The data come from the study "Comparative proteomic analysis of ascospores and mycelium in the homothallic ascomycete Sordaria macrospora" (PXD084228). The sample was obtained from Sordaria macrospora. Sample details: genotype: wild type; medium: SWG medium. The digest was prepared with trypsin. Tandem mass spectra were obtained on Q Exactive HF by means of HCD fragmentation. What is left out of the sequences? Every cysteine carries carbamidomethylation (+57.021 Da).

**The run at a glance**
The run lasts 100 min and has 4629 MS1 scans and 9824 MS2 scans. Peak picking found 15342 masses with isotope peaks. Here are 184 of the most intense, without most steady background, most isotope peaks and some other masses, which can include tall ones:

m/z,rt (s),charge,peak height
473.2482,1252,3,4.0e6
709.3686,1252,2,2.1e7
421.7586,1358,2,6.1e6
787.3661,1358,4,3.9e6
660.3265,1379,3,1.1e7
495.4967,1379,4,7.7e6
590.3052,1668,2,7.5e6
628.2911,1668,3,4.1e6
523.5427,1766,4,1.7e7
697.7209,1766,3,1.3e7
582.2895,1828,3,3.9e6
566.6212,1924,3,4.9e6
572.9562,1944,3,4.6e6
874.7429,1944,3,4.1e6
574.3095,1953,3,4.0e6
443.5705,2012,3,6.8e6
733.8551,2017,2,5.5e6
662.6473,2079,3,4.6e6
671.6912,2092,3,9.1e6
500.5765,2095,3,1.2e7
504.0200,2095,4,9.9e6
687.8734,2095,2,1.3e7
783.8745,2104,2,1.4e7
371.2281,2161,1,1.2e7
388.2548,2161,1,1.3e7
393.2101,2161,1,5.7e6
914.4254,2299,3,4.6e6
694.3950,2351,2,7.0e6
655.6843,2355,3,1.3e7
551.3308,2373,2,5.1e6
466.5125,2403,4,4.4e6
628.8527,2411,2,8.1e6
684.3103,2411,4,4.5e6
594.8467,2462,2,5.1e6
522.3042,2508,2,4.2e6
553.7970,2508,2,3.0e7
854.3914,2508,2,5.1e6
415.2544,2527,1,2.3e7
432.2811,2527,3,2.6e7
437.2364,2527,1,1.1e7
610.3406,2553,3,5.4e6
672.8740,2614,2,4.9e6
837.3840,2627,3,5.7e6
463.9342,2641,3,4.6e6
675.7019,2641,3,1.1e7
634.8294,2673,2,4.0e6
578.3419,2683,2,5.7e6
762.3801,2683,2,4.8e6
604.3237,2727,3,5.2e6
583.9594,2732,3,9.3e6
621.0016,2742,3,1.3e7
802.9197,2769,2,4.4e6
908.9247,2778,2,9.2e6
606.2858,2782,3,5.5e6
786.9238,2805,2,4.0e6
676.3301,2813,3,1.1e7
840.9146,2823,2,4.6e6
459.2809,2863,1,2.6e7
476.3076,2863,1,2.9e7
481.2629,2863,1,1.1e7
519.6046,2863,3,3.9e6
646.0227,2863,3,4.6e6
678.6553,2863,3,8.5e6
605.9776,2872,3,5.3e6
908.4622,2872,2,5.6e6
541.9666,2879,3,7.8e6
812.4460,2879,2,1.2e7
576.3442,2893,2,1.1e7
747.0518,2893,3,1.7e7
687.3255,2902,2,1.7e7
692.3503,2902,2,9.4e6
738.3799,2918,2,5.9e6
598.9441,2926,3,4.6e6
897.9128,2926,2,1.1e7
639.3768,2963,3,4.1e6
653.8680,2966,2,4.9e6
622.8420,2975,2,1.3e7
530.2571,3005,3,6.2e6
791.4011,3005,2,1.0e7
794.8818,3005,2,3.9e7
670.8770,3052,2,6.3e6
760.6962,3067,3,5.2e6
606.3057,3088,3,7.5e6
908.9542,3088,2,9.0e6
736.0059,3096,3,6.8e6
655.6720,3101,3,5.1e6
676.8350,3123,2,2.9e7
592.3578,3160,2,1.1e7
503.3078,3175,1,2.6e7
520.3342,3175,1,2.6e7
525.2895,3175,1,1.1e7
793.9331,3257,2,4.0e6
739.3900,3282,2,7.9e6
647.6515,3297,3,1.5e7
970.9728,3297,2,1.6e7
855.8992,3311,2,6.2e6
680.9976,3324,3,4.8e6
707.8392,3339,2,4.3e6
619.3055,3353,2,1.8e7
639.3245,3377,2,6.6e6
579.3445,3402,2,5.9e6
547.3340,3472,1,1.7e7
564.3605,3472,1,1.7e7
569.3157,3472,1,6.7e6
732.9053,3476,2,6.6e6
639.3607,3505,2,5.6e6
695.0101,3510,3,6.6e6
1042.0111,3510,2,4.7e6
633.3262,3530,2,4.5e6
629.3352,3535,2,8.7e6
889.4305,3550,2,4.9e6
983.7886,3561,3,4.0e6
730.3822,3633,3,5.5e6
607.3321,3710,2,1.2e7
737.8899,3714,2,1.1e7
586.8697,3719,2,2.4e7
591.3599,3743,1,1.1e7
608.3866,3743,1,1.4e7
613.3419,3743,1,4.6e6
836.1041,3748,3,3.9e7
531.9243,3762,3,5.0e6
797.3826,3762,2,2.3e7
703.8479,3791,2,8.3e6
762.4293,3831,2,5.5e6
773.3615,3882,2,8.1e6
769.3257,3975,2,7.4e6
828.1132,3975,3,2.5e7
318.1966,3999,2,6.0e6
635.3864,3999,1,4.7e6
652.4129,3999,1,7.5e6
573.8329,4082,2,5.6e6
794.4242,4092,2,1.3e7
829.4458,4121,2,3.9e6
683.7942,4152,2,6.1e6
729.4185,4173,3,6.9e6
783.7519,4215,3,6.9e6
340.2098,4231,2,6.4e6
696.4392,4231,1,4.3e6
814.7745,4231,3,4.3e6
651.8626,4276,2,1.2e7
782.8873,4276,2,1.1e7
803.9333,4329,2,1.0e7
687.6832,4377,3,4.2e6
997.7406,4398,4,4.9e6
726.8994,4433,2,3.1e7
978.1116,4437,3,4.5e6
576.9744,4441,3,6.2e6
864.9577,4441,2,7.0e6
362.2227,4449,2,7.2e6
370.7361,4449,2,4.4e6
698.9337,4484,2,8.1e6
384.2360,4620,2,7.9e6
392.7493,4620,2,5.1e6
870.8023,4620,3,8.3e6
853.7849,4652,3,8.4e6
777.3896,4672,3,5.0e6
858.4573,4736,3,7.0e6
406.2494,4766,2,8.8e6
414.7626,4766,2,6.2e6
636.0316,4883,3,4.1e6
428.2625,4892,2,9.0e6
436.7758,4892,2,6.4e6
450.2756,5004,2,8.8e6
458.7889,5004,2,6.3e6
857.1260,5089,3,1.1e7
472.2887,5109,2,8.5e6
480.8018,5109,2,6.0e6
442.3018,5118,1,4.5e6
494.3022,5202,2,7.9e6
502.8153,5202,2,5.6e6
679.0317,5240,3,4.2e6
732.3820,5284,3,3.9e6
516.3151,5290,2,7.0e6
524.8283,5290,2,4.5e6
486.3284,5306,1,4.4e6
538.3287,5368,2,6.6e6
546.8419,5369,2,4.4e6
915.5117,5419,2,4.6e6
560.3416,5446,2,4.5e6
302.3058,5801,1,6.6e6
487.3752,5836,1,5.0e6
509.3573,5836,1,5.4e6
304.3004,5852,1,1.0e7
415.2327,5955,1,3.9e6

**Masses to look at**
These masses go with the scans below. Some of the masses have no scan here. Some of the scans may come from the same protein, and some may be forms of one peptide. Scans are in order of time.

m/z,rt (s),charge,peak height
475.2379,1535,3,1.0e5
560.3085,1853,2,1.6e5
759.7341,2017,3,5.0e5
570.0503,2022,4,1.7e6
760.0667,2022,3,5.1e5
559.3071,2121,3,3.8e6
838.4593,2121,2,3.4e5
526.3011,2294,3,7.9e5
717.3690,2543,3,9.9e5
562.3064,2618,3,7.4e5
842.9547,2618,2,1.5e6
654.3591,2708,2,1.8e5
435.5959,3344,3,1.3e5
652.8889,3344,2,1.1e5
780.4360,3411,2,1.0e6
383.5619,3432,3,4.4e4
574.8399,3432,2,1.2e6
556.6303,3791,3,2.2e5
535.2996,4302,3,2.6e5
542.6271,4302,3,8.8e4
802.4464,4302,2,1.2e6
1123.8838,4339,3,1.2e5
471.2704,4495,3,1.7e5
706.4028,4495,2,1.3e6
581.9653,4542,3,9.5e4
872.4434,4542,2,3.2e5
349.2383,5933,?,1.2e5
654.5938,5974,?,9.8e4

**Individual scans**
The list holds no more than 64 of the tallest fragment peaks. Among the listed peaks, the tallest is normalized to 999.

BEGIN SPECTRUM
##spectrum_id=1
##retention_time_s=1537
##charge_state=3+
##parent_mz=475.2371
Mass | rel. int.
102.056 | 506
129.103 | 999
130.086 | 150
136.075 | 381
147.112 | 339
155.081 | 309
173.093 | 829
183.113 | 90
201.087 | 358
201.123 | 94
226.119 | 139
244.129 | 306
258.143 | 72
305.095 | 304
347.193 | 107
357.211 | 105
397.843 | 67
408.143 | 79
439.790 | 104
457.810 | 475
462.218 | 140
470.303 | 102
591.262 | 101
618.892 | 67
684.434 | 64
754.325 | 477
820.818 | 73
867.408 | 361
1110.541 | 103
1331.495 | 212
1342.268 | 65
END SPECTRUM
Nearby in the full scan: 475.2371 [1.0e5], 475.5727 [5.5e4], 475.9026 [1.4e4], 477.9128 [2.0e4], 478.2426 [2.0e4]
Hits:
1. AEIDKIYEDAEK [0.99]
Protein: Carrier domain-containing protein (SMACR_07671, A0A8S9A141)
Ions assigned:
y1 147.112
y3 347.193
y4 462.218
y5 591.262
y6 754.325
y7 867.408
y9 1110.541
b2 201.087
y1-H2O 129.103
y1-NH3 130.086
y2-H2O 258.143
a2 173.093
internal DK 244.129
internal IDK 357.211
internal YED 408.143
imm(E) 102.056
imm(Y) 136.075

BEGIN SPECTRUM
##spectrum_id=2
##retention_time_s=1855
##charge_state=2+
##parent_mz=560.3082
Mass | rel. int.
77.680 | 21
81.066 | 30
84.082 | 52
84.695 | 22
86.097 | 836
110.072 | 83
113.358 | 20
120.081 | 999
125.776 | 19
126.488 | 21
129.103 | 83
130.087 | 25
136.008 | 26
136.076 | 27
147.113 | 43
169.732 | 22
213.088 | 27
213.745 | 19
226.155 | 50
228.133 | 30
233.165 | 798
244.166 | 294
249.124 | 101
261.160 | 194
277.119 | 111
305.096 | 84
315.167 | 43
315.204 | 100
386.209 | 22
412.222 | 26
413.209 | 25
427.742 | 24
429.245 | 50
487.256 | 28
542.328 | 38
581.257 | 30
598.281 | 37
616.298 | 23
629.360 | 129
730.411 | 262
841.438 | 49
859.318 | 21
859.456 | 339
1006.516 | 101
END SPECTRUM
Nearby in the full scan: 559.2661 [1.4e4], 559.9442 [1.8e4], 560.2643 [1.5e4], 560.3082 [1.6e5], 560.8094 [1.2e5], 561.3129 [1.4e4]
Hits:
1. LFETSLNAPK [0.99]
Protein: Carrier domain-containing protein (SMACR_07671, A0A8S9A141)
Ions assigned:
y1 147.113
y2 244.166
y3 315.204
y4 429.245
y5 542.328
y6 629.360
y7 730.411
y8 859.456
y9 1006.516
b2 261.160
y1-H2O 129.103
y1-NH3 130.087
y2-H2O 226.155
y4-NH3 412.222
y8-H2O 841.438
a2 233.165
internal LN 228.133
internal FE-CO 249.124
internal FE 277.119
internal SLN 315.167
imm(K-NH3) 84.082
imm(L/I) 86.097
imm(F) 120.081

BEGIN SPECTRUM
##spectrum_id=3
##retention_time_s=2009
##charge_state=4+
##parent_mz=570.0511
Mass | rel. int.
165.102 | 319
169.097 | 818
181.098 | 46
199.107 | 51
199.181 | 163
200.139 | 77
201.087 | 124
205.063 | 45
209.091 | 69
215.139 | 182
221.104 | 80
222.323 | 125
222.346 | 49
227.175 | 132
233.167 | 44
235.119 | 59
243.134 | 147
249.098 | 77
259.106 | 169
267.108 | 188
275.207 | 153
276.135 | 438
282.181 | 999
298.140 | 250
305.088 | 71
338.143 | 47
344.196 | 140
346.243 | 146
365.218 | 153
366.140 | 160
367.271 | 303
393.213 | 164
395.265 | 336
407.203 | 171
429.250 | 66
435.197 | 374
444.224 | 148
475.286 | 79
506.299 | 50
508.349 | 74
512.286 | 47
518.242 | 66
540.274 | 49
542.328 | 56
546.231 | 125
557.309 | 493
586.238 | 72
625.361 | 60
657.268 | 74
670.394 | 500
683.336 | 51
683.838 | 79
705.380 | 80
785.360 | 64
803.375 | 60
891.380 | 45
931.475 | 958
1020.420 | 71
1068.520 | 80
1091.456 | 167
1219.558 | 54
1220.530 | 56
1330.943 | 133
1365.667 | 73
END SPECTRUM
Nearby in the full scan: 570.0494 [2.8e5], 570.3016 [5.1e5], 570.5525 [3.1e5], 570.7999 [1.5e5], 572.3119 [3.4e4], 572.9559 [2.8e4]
Hits:
1. FQPALIIEPAEHPETEEAKK [0.99]
Protein: Carrier domain-containing protein (SMACR_07671, A0A8S9A141)
Ions assigned:
y2 275.207
y3 346.243
y4 475.286
y6 705.380
y8 931.475
y9 1068.520
y12 1365.667
y12^2 683.336
b2 276.135
b4 444.224
b5 557.309
b6 670.394
b2-NH3 259.106
internal PAL 282.181
internal EPA 298.140
internal PALI 395.265
internal PAEH 435.197
internal PALII 508.349
internal PETEE 586.238
internal PETEEA 657.268
y12^2+i 683.838

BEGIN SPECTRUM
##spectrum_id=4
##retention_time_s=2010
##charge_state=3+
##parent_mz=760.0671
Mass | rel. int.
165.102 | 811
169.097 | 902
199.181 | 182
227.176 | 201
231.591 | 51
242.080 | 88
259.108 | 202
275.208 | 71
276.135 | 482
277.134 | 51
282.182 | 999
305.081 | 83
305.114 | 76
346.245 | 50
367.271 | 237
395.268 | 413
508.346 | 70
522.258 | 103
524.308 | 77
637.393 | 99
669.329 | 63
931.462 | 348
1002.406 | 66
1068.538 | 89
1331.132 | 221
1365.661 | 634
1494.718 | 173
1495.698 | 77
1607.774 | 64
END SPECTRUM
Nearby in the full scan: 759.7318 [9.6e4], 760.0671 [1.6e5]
Hits:
1. FQPALIIEPAEHPETEEAKK isolated at M+1 [0.90]
Protein: Carrier domain-containing protein (SMACR_07671, A0A8S9A141)
Ions assigned:
y2 275.208
y3 346.245
y8 931.462
y9 1068.538
y12 1365.661
y13 1494.718
y14 1607.774
b2 276.135
b2-NH3 259.108
internal PAL 282.182
internal PALI 395.268
internal PALII 508.346
internal PALIIE 637.393

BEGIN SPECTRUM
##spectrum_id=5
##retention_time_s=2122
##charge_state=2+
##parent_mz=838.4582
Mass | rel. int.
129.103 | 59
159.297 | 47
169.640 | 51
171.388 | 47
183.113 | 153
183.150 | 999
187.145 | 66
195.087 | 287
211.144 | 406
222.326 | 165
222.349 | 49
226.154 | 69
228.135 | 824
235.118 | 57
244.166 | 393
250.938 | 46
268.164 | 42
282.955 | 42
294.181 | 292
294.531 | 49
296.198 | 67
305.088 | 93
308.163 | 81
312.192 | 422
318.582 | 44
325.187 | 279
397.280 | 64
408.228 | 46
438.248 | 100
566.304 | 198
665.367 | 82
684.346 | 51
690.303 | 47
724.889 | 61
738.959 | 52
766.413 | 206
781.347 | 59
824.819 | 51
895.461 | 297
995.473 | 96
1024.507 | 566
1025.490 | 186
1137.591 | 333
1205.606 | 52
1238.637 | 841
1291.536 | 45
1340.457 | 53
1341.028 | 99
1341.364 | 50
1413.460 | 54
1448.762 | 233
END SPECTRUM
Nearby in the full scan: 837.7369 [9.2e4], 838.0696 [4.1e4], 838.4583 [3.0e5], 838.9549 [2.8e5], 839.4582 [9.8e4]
Hits:
1. LNPITIEETVQGHPK [0.99]
Protein: Carrier domain-containing protein (SMACR_07671, A0A8S9A141)
Ions assigned:
y2 244.166
y4 438.248
y5 566.304
y6 665.367
y7 766.413
y8 895.461
y9 1024.507
y10 1137.591
y11 1238.637
y13 1448.762
y13^2 724.889
b2 228.135
b3 325.187
y1-H2O 129.103
y2-H2O 226.154
b3-NH3 308.163
internal PI-CO 183.150
internal GH 195.087
internal PI 211.144
internal HP 235.118
internal PIT-H2O 294.181
internal PIT 312.192

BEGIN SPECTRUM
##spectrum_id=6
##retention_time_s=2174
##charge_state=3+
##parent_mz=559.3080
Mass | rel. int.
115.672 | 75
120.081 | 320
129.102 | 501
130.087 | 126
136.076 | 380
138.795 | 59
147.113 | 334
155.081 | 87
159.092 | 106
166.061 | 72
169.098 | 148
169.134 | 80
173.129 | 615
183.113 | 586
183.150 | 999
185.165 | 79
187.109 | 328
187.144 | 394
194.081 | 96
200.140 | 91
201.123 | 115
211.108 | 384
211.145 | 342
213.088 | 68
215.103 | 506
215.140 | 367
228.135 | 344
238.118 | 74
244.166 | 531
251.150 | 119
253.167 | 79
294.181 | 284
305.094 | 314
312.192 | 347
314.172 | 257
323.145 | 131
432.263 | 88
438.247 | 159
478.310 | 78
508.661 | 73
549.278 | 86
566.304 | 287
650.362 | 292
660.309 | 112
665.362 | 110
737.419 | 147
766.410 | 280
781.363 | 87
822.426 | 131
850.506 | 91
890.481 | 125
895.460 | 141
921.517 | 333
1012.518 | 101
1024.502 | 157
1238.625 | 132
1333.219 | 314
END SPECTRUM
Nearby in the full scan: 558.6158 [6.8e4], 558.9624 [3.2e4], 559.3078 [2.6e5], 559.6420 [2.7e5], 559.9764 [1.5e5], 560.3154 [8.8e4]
Same neutral mass as scan 5, at another charge. Recurring here: that scan's y2, y4, y5, y6, y7, y8, y9 and y11.
Hits:
1. LNPITIEETVQGHPK [0.99]
Protein: Carrier domain-containing protein (SMACR_07671, A0A8S9A141)
Ions assigned:
y1 147.113
y2 244.166
y4 438.247
y5 566.304
y6 665.362
y7 766.410
y8 895.460
y9 1024.502
y11 1238.625
b2 228.135
y1-H2O 129.102
y1-NH3 130.087
y5-NH3 549.278
b2-NH3 211.108
a2 200.140
internal PIT-H2O 294.181
internal PIT 312.192
internal QGH 323.145

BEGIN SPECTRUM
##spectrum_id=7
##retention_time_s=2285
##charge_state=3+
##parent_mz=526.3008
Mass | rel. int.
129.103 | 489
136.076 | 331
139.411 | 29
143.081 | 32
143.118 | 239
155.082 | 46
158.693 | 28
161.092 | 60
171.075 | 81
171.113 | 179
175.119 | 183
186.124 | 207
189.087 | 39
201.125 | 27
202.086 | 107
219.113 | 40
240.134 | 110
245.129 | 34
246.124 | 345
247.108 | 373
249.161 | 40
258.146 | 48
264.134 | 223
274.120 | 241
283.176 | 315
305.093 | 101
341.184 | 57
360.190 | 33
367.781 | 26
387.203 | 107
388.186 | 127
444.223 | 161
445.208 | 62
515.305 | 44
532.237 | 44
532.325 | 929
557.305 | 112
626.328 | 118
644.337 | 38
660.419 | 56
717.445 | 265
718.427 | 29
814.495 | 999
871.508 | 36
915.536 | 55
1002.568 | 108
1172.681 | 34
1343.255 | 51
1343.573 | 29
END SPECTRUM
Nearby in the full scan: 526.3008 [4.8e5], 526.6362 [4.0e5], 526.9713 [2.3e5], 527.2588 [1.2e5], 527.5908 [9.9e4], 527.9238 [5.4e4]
Hits:
1. QYIGLSTPGKPFLR [0.99]
Protein: Carrier domain-containing protein (SMACR_07671, A0A8S9A141)
Ions assigned:
y1 175.119
y4 532.325
y5 660.419
y6 717.445
y7 814.495
y8 915.536
y9 1002.568
y11 1172.681
b2-H2O 274.120
b3-H2O 387.203
b3-NH3 388.186
b4-H2O 444.223
b4-NH3 445.208
b5-H2O 557.305
b6-H2O 644.337
a2 264.134
internal IG-CO 143.118
internal PG 155.082
internal ST-CO 161.092
internal ST-H2O 171.075
internal IG 171.113
internal GK 186.124
internal ST 189.087
internal LS 201.125
internal GLS-H2O 240.134
internal PF 245.129
internal GLS 258.146
internal PGK 283.176
imm(Y) 136.076

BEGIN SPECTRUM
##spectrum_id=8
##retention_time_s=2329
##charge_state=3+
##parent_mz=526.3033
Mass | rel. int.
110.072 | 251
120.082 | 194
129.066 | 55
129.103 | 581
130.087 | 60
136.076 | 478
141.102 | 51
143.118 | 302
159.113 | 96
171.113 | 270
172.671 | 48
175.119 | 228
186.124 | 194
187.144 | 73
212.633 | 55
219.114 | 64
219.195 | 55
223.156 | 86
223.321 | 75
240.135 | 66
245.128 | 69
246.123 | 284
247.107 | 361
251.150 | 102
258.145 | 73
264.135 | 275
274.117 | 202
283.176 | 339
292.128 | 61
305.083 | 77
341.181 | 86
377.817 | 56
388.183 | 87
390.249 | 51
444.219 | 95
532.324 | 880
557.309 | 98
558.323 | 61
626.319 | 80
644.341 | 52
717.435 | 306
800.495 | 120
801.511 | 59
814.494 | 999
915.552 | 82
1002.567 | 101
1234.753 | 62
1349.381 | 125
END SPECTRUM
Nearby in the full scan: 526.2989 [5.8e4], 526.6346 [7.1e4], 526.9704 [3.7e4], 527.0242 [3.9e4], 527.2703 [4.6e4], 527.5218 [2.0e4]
The same precursor as scan 7. Recurring here: scan 7's y1, y4, y6, y7, y8 and y9.
Hits:
1. QYIGLSTPGKPFLR [0.99]
Protein: Carrier domain-containing protein (SMACR_07671, A0A8S9A141)
Ions assigned:
y1 175.119
y4 532.324
y6 717.435
y7 814.494
y8 915.552
y9 1002.567
y10^2 558.323
b2 292.128
b2-H2O 274.117
b3-NH3 388.183
b4-H2O 444.219
b5-H2O 557.309
b6-H2O 644.341
a2 264.135
internal IG-CO 143.118
internal IG 171.113
internal GK 186.124
internal GLS-H2O 240.135
internal PF 245.128
internal GLS 258.145
internal PGK 283.176
imm(F) 120.082
imm(Y) 136.076

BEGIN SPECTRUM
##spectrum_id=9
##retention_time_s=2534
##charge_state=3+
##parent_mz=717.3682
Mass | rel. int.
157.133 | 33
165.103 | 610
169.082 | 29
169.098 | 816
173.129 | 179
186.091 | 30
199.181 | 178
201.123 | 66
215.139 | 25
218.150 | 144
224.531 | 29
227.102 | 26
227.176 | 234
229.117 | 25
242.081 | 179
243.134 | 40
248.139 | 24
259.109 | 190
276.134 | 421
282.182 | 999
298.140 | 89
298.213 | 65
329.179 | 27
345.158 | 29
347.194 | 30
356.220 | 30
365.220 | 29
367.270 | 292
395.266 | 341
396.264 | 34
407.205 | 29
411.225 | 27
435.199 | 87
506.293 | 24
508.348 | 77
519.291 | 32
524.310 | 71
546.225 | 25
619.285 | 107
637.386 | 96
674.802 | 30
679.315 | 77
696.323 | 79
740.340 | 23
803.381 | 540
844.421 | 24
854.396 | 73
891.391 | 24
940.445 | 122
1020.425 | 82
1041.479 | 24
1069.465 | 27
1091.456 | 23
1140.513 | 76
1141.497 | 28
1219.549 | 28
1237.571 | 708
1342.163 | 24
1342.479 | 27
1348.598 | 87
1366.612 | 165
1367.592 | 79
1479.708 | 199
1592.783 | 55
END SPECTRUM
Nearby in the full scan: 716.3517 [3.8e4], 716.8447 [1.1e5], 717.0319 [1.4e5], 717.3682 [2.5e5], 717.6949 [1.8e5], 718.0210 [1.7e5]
Hits:
1. FQPALIIEPAEHPETEEAK isolated at M+1 [0.99]
Protein: Carrier domain-containing protein (SMACR_07671, A0A8S9A141)
Ions assigned:
y2 218.150
y3 347.194
y7 803.381
y8 940.445
y10 1140.513
y11 1237.571
y11^2 619.285
y12 1366.612
y13 1479.708
y14 1592.783
b2 276.134
y2-NH3 201.123
y3-H2O 329.179
y6-NH3^2 345.158
y11-H2O 1219.549
y12-H2O 1348.598
y12-H2O^2 674.802
y15-H2O^2 844.421
b2-NH3 259.109
a2 248.139
internal PAL 282.182
internal EPA 298.140
internal ALI 298.213
internal IIE 356.220
internal PALI 395.266
internal IEPA 411.225
internal PAEH 435.199
internal PALII 508.348

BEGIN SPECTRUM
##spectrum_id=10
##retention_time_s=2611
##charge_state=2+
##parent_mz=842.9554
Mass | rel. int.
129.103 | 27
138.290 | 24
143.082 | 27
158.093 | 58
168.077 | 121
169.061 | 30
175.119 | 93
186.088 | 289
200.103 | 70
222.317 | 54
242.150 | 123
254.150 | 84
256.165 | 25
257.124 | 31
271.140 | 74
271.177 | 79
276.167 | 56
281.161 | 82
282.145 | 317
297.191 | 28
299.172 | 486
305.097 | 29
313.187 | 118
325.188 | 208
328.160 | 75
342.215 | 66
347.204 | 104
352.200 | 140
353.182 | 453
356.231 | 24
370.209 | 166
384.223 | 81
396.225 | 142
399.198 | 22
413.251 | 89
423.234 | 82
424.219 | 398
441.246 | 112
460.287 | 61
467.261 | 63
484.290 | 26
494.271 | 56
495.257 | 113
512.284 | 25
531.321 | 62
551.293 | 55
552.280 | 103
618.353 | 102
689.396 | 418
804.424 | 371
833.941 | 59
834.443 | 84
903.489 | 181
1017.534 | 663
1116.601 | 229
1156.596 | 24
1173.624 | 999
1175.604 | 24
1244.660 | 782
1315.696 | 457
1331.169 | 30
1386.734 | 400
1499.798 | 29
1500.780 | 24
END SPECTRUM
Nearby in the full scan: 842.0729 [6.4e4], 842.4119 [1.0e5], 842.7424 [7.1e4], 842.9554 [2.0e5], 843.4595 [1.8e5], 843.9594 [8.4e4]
Hits:
1. QGLAAAGVNVDASALATR [0.99]
Protein: Carrier domain-containing protein (SMACR_07671, A0A8S9A141)
Ions assigned:
y1 175.119
y2 276.167
y3 347.204
y4 460.287
y5 531.321
y6 618.353
y7 689.396
y8 804.424
y9 903.489
y10 1017.534
y11 1116.601
y12 1173.624
y13 1244.660
y14 1315.696
y15 1386.734
b2 186.088
b3 299.172
b4 370.209
b5 441.246
b6 512.284
y12-NH3 1156.596
b2-H2O 168.077
b2-NH3 169.061
b3-H2O 281.161
b3-NH3 282.145
b4-H2O 352.200
b4-NH3 353.182
b5-H2O 423.234
b5-NH3 424.219
b6-H2O 494.271
b6-NH3 495.257
b7-H2O 551.293
b7-NH3 552.280
a2 158.093
a3 271.177
a4 342.215
a5 413.251
a6 484.290
parent-H2O^2 833.941
parent-NH3^2 834.443
internal AA 143.082
internal AAG 200.103
internal GLA 242.150
internal LAA 256.165
internal GVN 271.140
internal VNV 313.187

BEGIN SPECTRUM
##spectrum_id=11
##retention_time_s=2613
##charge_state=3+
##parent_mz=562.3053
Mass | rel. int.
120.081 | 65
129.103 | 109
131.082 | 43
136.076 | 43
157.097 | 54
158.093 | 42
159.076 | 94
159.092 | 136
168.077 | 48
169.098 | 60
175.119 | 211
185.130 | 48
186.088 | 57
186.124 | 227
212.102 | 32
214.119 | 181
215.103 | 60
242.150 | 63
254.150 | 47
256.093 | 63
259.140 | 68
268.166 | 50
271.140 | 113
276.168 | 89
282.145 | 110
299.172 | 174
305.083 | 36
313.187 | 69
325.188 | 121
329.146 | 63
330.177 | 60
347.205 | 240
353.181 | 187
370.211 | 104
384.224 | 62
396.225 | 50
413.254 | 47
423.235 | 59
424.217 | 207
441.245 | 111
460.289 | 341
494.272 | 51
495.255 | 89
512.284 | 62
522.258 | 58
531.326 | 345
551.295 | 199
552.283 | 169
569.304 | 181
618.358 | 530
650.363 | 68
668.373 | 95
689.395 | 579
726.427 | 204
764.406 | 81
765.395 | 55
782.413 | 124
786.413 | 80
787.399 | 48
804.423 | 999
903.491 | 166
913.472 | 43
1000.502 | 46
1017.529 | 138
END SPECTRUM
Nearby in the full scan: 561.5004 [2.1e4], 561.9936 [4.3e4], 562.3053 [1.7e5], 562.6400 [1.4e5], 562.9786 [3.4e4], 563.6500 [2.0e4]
The same neutral mass as scan 10, at another charge and at about the same time. Shared peaks include scan 10's y3, y4, y5, y6, y7, y8, y9 and y10.
Hits:
1. QGLAAAGVNVDASALATR [0.99]
Protein: Carrier domain-containing protein (SMACR_07671, A0A8S9A141)
Ions assigned:
y1 175.119
y2 276.168
y3 347.205
y4 460.289
y5 531.326
y6 618.358
y7 689.395
y8 804.423
y9 903.491
y10 1017.529
b2 186.088
b3 299.172
b4 370.211
b5 441.245
b6 512.284
b7 569.304
b8 668.373
b9 782.413
y2-NH3 259.140
y3-NH3 330.177
y8-H2O 786.413
y8-NH3 787.399
y10-NH3 1000.502
b2-H2O 168.077
b3-NH3 282.145
b4-NH3 353.181
b5-H2O 423.235
b5-NH3 424.217
b6-H2O 494.272
b6-NH3 495.255
b7-H2O 551.295
b7-NH3 552.283
b8-H2O 650.363
b9-H2O 764.406
b9-NH3 765.395
a2 158.093
a5 413.254
internal GV-CO 129.103
internal AS-CO 131.082
internal GV 157.097
internal AS 159.076
internal LA 185.130
internal VN-CO 186.124
internal VN 214.119
internal VD 215.103
internal GLA 242.150
internal GVN 271.140
internal VNV 313.187
internal NVD 329.146

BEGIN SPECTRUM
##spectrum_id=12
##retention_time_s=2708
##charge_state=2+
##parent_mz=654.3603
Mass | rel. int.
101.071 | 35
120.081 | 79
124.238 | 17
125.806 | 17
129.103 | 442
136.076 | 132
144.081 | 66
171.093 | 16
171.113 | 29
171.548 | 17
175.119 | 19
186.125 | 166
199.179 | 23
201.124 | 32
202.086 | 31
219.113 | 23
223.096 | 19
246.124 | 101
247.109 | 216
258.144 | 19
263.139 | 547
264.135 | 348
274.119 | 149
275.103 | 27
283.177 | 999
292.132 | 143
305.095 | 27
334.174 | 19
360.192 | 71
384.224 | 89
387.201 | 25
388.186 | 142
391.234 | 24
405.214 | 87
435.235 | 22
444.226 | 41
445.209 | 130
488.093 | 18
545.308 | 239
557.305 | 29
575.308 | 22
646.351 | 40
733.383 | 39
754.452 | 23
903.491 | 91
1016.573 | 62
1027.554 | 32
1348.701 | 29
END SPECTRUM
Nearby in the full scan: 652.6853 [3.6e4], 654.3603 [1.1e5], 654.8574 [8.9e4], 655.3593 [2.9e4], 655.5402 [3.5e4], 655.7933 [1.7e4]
Relative to scan 7, this peptide measures about 269.17 Da lighter. Shifted by that mass: scan 7's y5 to 391.234 (y3 here), y7 to 545.308 (y5 here), y8 to 646.351 (y6 here), y9 to 733.383 (y7 here), y11 to 903.491 (y9 here).
Hits:
1. QYIGLSTPGKPF [0.99]
Protein: Carrier domain-containing protein (SMACR_07671, A0A8S9A141)
Ions assigned:
y2 263.139
y3 391.234
y5 545.308
y6 646.351
y7 733.383
y9 903.491
y10 1016.573
b2 292.132
b3 405.214
b5 575.308
b2-H2O 274.119
b2-NH3 275.103
b3-H2O 387.201
b3-NH3 388.186
b4-H2O 444.226
b4-NH3 445.209
b5-H2O 557.305
b10-H2O 1027.554
a1 101.071
a2 264.135
internal IG 171.113
internal GK 186.125
internal LS 201.124
internal GLS 258.144
internal PGK 283.177
internal YIG 334.174
internal TPGK 384.224
imm(F) 120.081
imm(Y) 136.076

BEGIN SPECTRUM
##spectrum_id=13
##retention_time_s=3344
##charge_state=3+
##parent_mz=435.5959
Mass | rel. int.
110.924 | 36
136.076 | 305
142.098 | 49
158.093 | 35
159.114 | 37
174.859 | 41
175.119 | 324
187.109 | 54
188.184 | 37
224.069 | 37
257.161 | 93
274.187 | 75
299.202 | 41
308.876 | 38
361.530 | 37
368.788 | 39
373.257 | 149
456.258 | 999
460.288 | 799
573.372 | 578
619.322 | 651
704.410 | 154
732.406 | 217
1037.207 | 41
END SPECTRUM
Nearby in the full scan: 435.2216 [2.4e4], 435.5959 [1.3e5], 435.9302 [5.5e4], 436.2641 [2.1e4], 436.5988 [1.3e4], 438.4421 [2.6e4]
Hits:
1. RLADYLLSVVR [0.99]
Protein: Carrier domain-containing protein (SMACR_07671, A0A8S9A141)
Ions assigned:
y1 175.119
y2 274.187
y3 373.257
y4 460.288
y5 573.372
b4 456.258
b5 619.322
b6 732.406
y1-NH3 158.093
y2-NH3 257.161
a6 704.410
internal SV-CO 159.114
internal SV 187.109
imm(Y) 136.076

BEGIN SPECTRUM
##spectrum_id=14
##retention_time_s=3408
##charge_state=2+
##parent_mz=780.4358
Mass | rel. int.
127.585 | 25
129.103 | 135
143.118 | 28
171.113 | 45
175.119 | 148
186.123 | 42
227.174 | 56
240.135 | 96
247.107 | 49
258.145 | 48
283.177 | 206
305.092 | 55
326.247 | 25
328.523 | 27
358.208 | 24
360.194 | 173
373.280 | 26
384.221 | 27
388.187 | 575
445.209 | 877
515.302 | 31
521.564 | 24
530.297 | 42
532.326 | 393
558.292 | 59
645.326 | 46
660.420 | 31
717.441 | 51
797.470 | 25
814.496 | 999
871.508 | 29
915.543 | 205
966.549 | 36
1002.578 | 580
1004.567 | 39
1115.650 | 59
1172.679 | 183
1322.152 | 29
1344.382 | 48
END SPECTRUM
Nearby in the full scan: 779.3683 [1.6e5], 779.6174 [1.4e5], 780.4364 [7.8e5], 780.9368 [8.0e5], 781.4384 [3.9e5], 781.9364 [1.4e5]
Relative to scan 7, the neutral mass is about 17.02 Da lighter. Shared peaks include scan 7's y1, y4, y5, y6, y7, y8, y9 and y11.
Hits:
1. (-17.03)-QYIGLSTPGKPFLR [0.99]
Protein: Carrier domain-containing protein (SMACR_07671, A0A8S9A141)
Ions assigned:
y1 175.119
y4 532.326
y5 660.420
y6 717.441
y7 814.496
y8 915.543
y9 1002.578
y10 1115.650
y11 1172.679
b3 388.187
b4 445.209
b5 558.292
b6 645.326
y4-NH3 515.302
y7-NH3 797.470
a2 247.107
a3 360.194
a5 530.297
internal IG-CO 143.118
internal IG 171.113
internal GK 186.123
internal GLS-H2O 240.135
internal GLS 258.145
internal PGK 283.177

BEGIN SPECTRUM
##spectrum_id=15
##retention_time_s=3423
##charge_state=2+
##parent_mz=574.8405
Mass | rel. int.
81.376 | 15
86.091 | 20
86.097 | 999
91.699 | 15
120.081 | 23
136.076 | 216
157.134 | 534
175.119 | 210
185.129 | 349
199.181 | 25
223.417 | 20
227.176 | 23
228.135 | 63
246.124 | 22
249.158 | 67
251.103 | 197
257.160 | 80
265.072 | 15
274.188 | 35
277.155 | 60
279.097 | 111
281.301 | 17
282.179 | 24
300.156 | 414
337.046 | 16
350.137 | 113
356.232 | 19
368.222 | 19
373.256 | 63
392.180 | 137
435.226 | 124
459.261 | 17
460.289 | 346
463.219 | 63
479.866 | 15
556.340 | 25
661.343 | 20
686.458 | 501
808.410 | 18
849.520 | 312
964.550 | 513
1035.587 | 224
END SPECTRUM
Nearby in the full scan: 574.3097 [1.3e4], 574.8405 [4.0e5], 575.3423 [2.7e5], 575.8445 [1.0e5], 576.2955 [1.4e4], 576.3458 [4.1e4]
Compared with scan 13, the neutral mass is about 156.10 Da lighter. The peaks in common include scan 13's y1, y2, y3 and y4. Moved by the same mass: scan 13's b4 to 300.156 (b3 here), b5 to 463.219 (b4 here).
Hits:
1. LADYLLSVVR [0.99]
Protein: Carrier domain-containing protein (SMACR_07671, A0A8S9A141)
Ions assigned:
y1 175.119
y2 274.188
y3 373.256
y4 460.289
y6 686.458
y7 849.520
y8 964.550
y9 1035.587
b2 185.129
b3 300.156
b4 463.219
y2-NH3 257.160
y3-NH3 356.232
a2 157.134
a4 435.226
internal LL-CO 199.181
internal LL 227.176
internal YL-CO 249.158
internal DY-CO 251.103
internal YL 277.155
internal DY 279.097
internal ADY 350.137
internal DYL 392.180
imm(L/I) 86.097
imm(Y) 136.076

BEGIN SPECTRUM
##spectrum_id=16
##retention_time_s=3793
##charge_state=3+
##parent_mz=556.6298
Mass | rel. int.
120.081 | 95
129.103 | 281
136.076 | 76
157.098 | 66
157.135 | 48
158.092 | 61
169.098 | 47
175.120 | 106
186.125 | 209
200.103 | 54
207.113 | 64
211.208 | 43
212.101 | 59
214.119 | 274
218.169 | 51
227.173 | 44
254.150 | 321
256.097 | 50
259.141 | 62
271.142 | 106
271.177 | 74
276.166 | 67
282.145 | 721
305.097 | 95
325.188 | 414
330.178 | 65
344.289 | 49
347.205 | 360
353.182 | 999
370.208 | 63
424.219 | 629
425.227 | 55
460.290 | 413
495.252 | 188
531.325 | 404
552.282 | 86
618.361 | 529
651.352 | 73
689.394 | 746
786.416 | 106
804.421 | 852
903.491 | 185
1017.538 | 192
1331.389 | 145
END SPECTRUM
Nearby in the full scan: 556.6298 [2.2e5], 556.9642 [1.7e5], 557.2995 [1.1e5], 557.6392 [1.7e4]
Relative to scan 11, this peptide measures about 17.03 Da lighter. The peaks in common include that scan's y3, y4, y5, y6, y7, y8, y9 and y10. Shifted by that mass: scan 11's b3 to 282.145, b4 to 353.182, b5 to 424.219, b6 to 495.252, b7 to 552.282.
Hits:
1. (-17.03)-QGLAAAGVNVDASALATR [0.99]
Protein: Carrier domain-containing protein (SMACR_07671, A0A8S9A141)
Ions assigned:
y1 175.120
y2 276.166
y3 347.205
y4 460.290
y5 531.325
y6 618.361
y7 689.394
y8 804.421
y9 903.491
y10 1017.538
b3 282.145
b4 353.182
b5 424.219
b6 495.252
b7 552.282
b8 651.352
y1-NH3 158.092
y2-NH3 259.141
y3-NH3 330.178
y8-H2O 786.416
a3 254.150
a4 325.188
internal GV-CO 129.103
internal GV 157.098
internal VN-CO 186.125
internal AAG 200.103
internal VN 214.119
internal GVN 271.142
internal GVNV 370.208

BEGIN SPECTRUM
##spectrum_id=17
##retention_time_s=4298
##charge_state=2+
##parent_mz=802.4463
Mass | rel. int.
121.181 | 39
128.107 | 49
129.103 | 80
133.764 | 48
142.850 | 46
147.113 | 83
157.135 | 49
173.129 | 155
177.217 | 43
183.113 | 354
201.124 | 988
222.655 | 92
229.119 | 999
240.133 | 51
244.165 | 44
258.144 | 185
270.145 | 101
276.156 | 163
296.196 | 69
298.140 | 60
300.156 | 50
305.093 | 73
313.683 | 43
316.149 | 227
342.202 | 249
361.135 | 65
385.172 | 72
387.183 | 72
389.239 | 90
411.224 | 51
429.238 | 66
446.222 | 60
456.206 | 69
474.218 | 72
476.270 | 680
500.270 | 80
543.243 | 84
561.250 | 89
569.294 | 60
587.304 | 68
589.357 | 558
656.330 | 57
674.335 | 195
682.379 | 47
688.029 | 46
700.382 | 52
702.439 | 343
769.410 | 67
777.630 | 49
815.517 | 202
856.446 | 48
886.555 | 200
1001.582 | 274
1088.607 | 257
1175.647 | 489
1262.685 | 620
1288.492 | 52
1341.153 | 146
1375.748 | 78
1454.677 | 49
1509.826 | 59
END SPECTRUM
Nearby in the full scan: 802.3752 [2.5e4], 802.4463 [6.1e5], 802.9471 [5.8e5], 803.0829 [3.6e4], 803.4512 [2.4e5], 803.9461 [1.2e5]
Hits:
1. LDLSSSDALILSIEK [0.99]
Protein: Carrier domain-containing protein (SMACR_07671, A0A8S9A141)
Ions assigned:
y1 147.113
y2 276.156
y3 389.239
y4 476.270
y5 589.357
y6 702.439
y7 815.517
y8 886.555
y9 1001.582
y10 1088.607
y11 1175.647
y12 1262.685
y13 1375.748
b2 229.119
b3 342.202
b4 429.238
y1-H2O 129.103
y2-H2O 258.144
b4-H2O 411.224
a2 201.124
internal DLS-H2O 298.140
internal DAL 300.156
internal DLS 316.149
internal SSDA 361.135

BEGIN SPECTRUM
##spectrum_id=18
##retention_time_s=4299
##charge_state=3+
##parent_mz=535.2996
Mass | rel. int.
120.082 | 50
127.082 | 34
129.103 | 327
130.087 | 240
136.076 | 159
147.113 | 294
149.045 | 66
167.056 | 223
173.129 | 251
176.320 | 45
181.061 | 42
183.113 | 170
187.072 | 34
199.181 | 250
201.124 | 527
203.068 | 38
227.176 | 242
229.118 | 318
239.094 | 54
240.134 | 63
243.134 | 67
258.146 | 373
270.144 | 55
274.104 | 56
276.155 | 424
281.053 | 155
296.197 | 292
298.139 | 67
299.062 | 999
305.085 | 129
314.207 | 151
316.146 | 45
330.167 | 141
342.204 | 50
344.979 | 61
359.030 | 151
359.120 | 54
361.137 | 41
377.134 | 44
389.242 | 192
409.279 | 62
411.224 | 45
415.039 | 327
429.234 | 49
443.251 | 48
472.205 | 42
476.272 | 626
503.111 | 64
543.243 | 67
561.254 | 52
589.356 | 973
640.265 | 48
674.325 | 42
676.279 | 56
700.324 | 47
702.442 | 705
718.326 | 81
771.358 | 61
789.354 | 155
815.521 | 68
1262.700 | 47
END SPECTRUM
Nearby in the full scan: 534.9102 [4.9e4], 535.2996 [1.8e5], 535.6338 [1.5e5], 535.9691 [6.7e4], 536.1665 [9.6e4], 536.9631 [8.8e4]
Same neutral mass as scan 17, at another charge and at about the same time. Recurring here: that scan's y1, y2, y3, y4, y5, y6, y7 and y12.
Hits:
1. LDLSSSDALILSIEK [0.99]
Protein: Carrier domain-containing protein (SMACR_07671, A0A8S9A141)
Ions assigned:
y1 147.113
y2 276.155
y3 389.242
y4 476.272
y5 589.356
y6 702.442
y7 815.521
y12 1262.700
b2 229.118
b3 342.204
b4 429.234
b7 718.326
b8 789.354
y1-H2O 129.103
y1-NH3 130.087
y2-H2O 258.146
b4-H2O 411.224
b7-H2O 700.324
b8-H2O 771.358
a2 201.124
a3 314.207
internal DA 187.072
internal LI-CO 199.181
internal SD 203.068
internal LI 227.176
internal IE 243.134
internal SDA 274.104
internal SIE 330.167
internal SSDA 361.137
internal LSIE 443.251

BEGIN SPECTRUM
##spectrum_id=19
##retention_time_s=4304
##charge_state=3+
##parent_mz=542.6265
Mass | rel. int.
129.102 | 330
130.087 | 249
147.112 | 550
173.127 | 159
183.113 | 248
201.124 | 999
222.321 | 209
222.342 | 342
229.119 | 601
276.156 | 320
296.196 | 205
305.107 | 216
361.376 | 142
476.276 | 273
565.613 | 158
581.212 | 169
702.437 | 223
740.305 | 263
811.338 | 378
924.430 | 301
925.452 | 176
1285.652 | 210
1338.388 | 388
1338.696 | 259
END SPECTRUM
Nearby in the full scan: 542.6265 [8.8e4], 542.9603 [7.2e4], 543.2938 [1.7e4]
Against scan 17, this peptide measures about 21.98 Da heavier. Shared peaks include scan 17's b2, y1, y2, y4 and y6.
Hits:
1. LDLSSSDALILSIEK with a sodium ion in place of a proton (+21.982 Da) (unlocalised) [0.90]
Protein: Carrier domain-containing protein (SMACR_07671, A0A8S9A141)
Ions assigned:
y1 147.112
y2 276.156
y4 476.276
y6 702.437
b2 229.119
b7 740.305
b8 811.338
b9 924.430
y1-H2O 129.102
y1-NH3 130.087
a2 201.124

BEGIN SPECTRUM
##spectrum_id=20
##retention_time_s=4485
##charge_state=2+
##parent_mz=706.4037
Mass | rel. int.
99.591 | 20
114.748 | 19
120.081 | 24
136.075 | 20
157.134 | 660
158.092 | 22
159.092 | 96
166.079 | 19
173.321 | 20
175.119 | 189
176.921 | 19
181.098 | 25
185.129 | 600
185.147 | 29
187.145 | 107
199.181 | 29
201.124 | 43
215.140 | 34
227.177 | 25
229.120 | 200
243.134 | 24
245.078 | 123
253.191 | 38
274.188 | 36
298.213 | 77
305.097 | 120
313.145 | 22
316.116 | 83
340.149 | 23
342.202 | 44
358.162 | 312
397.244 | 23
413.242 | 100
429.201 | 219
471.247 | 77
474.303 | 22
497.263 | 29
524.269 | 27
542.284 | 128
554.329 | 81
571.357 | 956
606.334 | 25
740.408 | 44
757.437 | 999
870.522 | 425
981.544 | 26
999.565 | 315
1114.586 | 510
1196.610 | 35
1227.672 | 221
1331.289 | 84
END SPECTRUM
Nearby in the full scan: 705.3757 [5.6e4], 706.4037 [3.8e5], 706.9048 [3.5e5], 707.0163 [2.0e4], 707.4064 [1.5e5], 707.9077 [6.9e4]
Hits:
1. ALLDEIWPTVVR [0.99]
Protein: Carrier domain-containing protein (SMACR_07671, A0A8S9A141)
Ions assigned:
y1 175.119
y2 274.188
y4 474.303
y5 571.357
y6 757.437
y7 870.522
y8 999.565
y9 1114.586
y10 1227.672
b2 185.129
b3 298.213
b4 413.242
b5 542.284
y1-NH3 158.092
y5-NH3 554.329
y6-NH3 740.408
b5-H2O 524.269
a2 157.134
internal LL-CO 199.181
internal TV 201.124
internal EI-CO 215.140
internal LL 227.177
internal LD 229.120
internal EI 243.134
internal DE 245.078
internal LDE-H2O 340.149
internal LLD 342.202
internal LDE 358.162
internal PTVV 397.244
internal LLDE 471.247
imm(W) 159.092

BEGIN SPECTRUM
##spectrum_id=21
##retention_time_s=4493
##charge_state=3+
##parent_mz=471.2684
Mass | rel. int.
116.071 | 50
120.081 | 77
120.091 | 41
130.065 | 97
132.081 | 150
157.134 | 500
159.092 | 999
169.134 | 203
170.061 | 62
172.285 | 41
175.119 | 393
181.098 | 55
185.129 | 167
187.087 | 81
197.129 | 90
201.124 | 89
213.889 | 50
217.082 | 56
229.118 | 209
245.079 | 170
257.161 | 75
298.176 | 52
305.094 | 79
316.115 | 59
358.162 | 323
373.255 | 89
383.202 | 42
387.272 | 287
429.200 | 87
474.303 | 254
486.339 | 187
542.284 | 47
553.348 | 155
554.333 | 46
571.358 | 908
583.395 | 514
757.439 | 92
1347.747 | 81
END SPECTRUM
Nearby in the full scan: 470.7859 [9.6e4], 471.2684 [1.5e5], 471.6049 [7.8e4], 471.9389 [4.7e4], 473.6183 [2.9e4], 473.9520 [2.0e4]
Same neutral mass as scan 20, in a different charge state and at about the same time. Recurring here: scan 20's b2, b5, y1, y4, y5 and y6.
Hits:
1. ALLDEIWPTVVR [0.90]
Protein: Carrier domain-containing protein (SMACR_07671, A0A8S9A141)
Ions assigned:
y1 175.119
y3 373.255
y4 474.303
y5 571.358
y6 757.439
b2 185.129
b5 542.284
y2-NH3 257.161
y5-H2O 553.348
y5-NH3 554.333
a2 157.134
internal TV 201.124
internal DE-CO 217.082
internal LD 229.118
internal DE 245.079
internal PTV 298.176
internal LDE 358.162
imm(W) 159.092

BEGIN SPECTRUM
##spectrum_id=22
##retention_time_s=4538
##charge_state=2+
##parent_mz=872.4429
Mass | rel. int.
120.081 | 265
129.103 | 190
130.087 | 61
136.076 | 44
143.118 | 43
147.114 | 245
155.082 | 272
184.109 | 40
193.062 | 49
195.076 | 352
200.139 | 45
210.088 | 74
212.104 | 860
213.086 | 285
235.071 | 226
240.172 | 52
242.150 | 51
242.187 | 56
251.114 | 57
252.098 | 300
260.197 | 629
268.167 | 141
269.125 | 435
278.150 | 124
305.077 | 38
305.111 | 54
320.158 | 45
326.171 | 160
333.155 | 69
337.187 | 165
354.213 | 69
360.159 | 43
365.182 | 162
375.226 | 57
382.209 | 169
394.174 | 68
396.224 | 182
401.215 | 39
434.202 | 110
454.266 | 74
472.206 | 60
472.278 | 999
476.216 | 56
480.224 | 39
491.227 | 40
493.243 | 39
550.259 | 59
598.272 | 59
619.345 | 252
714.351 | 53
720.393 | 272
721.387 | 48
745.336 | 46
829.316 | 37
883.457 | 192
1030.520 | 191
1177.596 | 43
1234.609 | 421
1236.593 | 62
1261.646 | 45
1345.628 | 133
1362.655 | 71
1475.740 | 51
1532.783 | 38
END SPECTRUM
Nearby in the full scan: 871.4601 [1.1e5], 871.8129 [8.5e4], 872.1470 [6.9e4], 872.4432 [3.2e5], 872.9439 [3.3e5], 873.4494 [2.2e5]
Hits:
1. NPGLQGFFYTFPDLK [0.99]
Protein: Carrier domain-containing protein (SMACR_07671, A0A8S9A141)
Ions assigned:
y1 147.114
y2 260.197
y3 375.226
y4 472.278
y5 619.345
y6 720.393
y7 883.457
y8 1030.520
y9 1177.596
y10 1234.609
y13 1532.783
b2 212.104
b3 269.125
b4 382.209
b7 714.351
y1-H2O 129.103
y1-NH3 130.087
y2-H2O 242.187
y4-H2O 454.266
b2-NH3 195.076
b3-H2O 251.114
b3-NH3 252.098
b4-NH3 365.182
b5-NH3 493.243
b6-NH3 550.259
a2 184.109
a4 354.213
internal PG 155.082
internal PD 213.086
internal LQ 242.150
internal PGL 268.167
internal PDL 326.171
internal QGF 333.155
internal FPD 360.159
internal PGLQ 396.224
internal QGFF 480.224
imm(F) 120.081
imm(Y) 136.076

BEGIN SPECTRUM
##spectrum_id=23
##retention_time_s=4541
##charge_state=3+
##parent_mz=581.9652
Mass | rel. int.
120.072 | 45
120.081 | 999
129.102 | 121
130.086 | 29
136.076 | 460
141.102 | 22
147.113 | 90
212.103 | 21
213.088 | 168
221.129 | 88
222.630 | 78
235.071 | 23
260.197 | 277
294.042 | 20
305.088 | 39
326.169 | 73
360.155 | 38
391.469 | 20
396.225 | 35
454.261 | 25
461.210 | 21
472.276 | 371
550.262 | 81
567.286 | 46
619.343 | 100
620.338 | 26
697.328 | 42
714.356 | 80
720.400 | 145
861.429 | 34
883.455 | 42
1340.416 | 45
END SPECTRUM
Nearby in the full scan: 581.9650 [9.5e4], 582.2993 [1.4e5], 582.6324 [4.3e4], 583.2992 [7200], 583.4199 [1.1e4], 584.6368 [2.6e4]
The same neutral mass as scan 22, in a different charge state and at about the same time. The peaks in common include that scan's b2, b7, y1, y2, y4, y5, y6 and y7.
Hits:
1. NPGLQGFFYTFPDLK [0.99]
Protein: Carrier domain-containing protein (SMACR_07671, A0A8S9A141)
Ions assigned:
y1 147.113
y2 260.197
y4 472.276
y5 619.343
y6 720.400
y7 883.455
b2 212.103
b6 567.286
b7 714.356
b8 861.429
y1-H2O 129.102
y1-NH3 130.086
y4-H2O 454.261
b6-NH3 550.262
b7-NH3 697.328
internal PD 213.088
internal PDL 326.169
internal FPD 360.155
internal PGLQ 396.225
imm(F) 120.081
imm(Y) 136.076

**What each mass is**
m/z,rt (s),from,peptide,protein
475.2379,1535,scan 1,AEIDKIYEDAEK,Carrier domain-containing protein (A0A8S9A141)
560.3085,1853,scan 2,LFETSLNAPK,Carrier domain-containing protein (A0A8S9A141)
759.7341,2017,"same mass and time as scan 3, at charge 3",FQPALIIEPAEHPETEEAKK,Carrier domain-containing protein (A0A8S9A141)
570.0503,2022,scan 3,FQPALIIEPAEHPETEEAKK,Carrier domain-containing protein (A0A8S9A141)
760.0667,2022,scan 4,FQPALIIEPAEHPETEEAKK isolated at M+1,Carrier domain-containing protein (A0A8S9A141)
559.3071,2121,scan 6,LNPITIEETVQGHPK,Carrier domain-containing protein (A0A8S9A141)
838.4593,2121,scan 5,LNPITIEETVQGHPK,Carrier domain-containing protein (A0A8S9A141)
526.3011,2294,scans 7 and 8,QYIGLSTPGKPFLR,Carrier domain-containing protein (A0A8S9A141)
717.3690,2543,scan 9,FQPALIIEPAEHPETEEAK isolated at M+1,Carrier domain-containing protein (A0A8S9A141)
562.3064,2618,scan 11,QGLAAAGVNVDASALATR,Carrier domain-containing protein (A0A8S9A141)
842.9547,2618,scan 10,QGLAAAGVNVDASALATR,Carrier domain-containing protein (A0A8S9A141)
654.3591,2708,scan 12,QYIGLSTPGKPF,Carrier domain-containing protein (A0A8S9A141)
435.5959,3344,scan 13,RLADYLLSVVR,Carrier domain-containing protein (A0A8S9A141)
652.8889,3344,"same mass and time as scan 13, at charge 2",RLADYLLSVVR,Carrier domain-containing protein (A0A8S9A141)
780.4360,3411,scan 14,(-17.03)-QYIGLSTPGKPFLR,Carrier domain-containing protein (A0A8S9A141)
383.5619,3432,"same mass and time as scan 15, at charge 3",LADYLLSVVR,Carrier domain-containing protein (A0A8S9A141)
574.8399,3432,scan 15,LADYLLSVVR,Carrier domain-containing protein (A0A8S9A141)
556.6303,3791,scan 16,(-17.03)-QGLAAAGVNVDASALATR,Carrier domain-containing protein (A0A8S9A141)
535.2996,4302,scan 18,LDLSSSDALILSIEK,Carrier domain-containing protein (A0A8S9A141)
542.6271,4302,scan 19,"LDLSSSDALILSIEK plus a sodium ion in place of a proton (+21.982 Da), site not determined",Carrier domain-containing protein (A0A8S9A141)
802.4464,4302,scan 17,LDLSSSDALILSIEK,Carrier domain-containing protein (A0A8S9A141)
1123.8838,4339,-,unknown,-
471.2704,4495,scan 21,ALLDEIWPTVVR,Carrier domain-containing protein (A0A8S9A141)
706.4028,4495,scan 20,ALLDEIWPTVVR,Carrier domain-containing protein (A0A8S9A141)
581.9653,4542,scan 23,NPGLQGFFYTFPDLK,Carrier domain-containing protein (A0A8S9A141)
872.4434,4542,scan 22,NPGLQGFFYTFPDLK,Carrier domain-containing protein (A0A8S9A141)
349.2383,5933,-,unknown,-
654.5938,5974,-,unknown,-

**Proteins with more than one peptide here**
- Scans 1, 2, 3, 4, 5, 6, 7, 8, 9, 10, 11, 12, 13, 14, 15, 16, 17, 18, 19, 20, 21, 22 and 23: 13 peptides of Carrier domain-containing protein (SMACR_07671, A0A8S9A141). These scans cover residues 385-399, 435-449, 461-492, 506-519, 536-547, 557-581, 607-624 and 634-644 of its 1055 residues.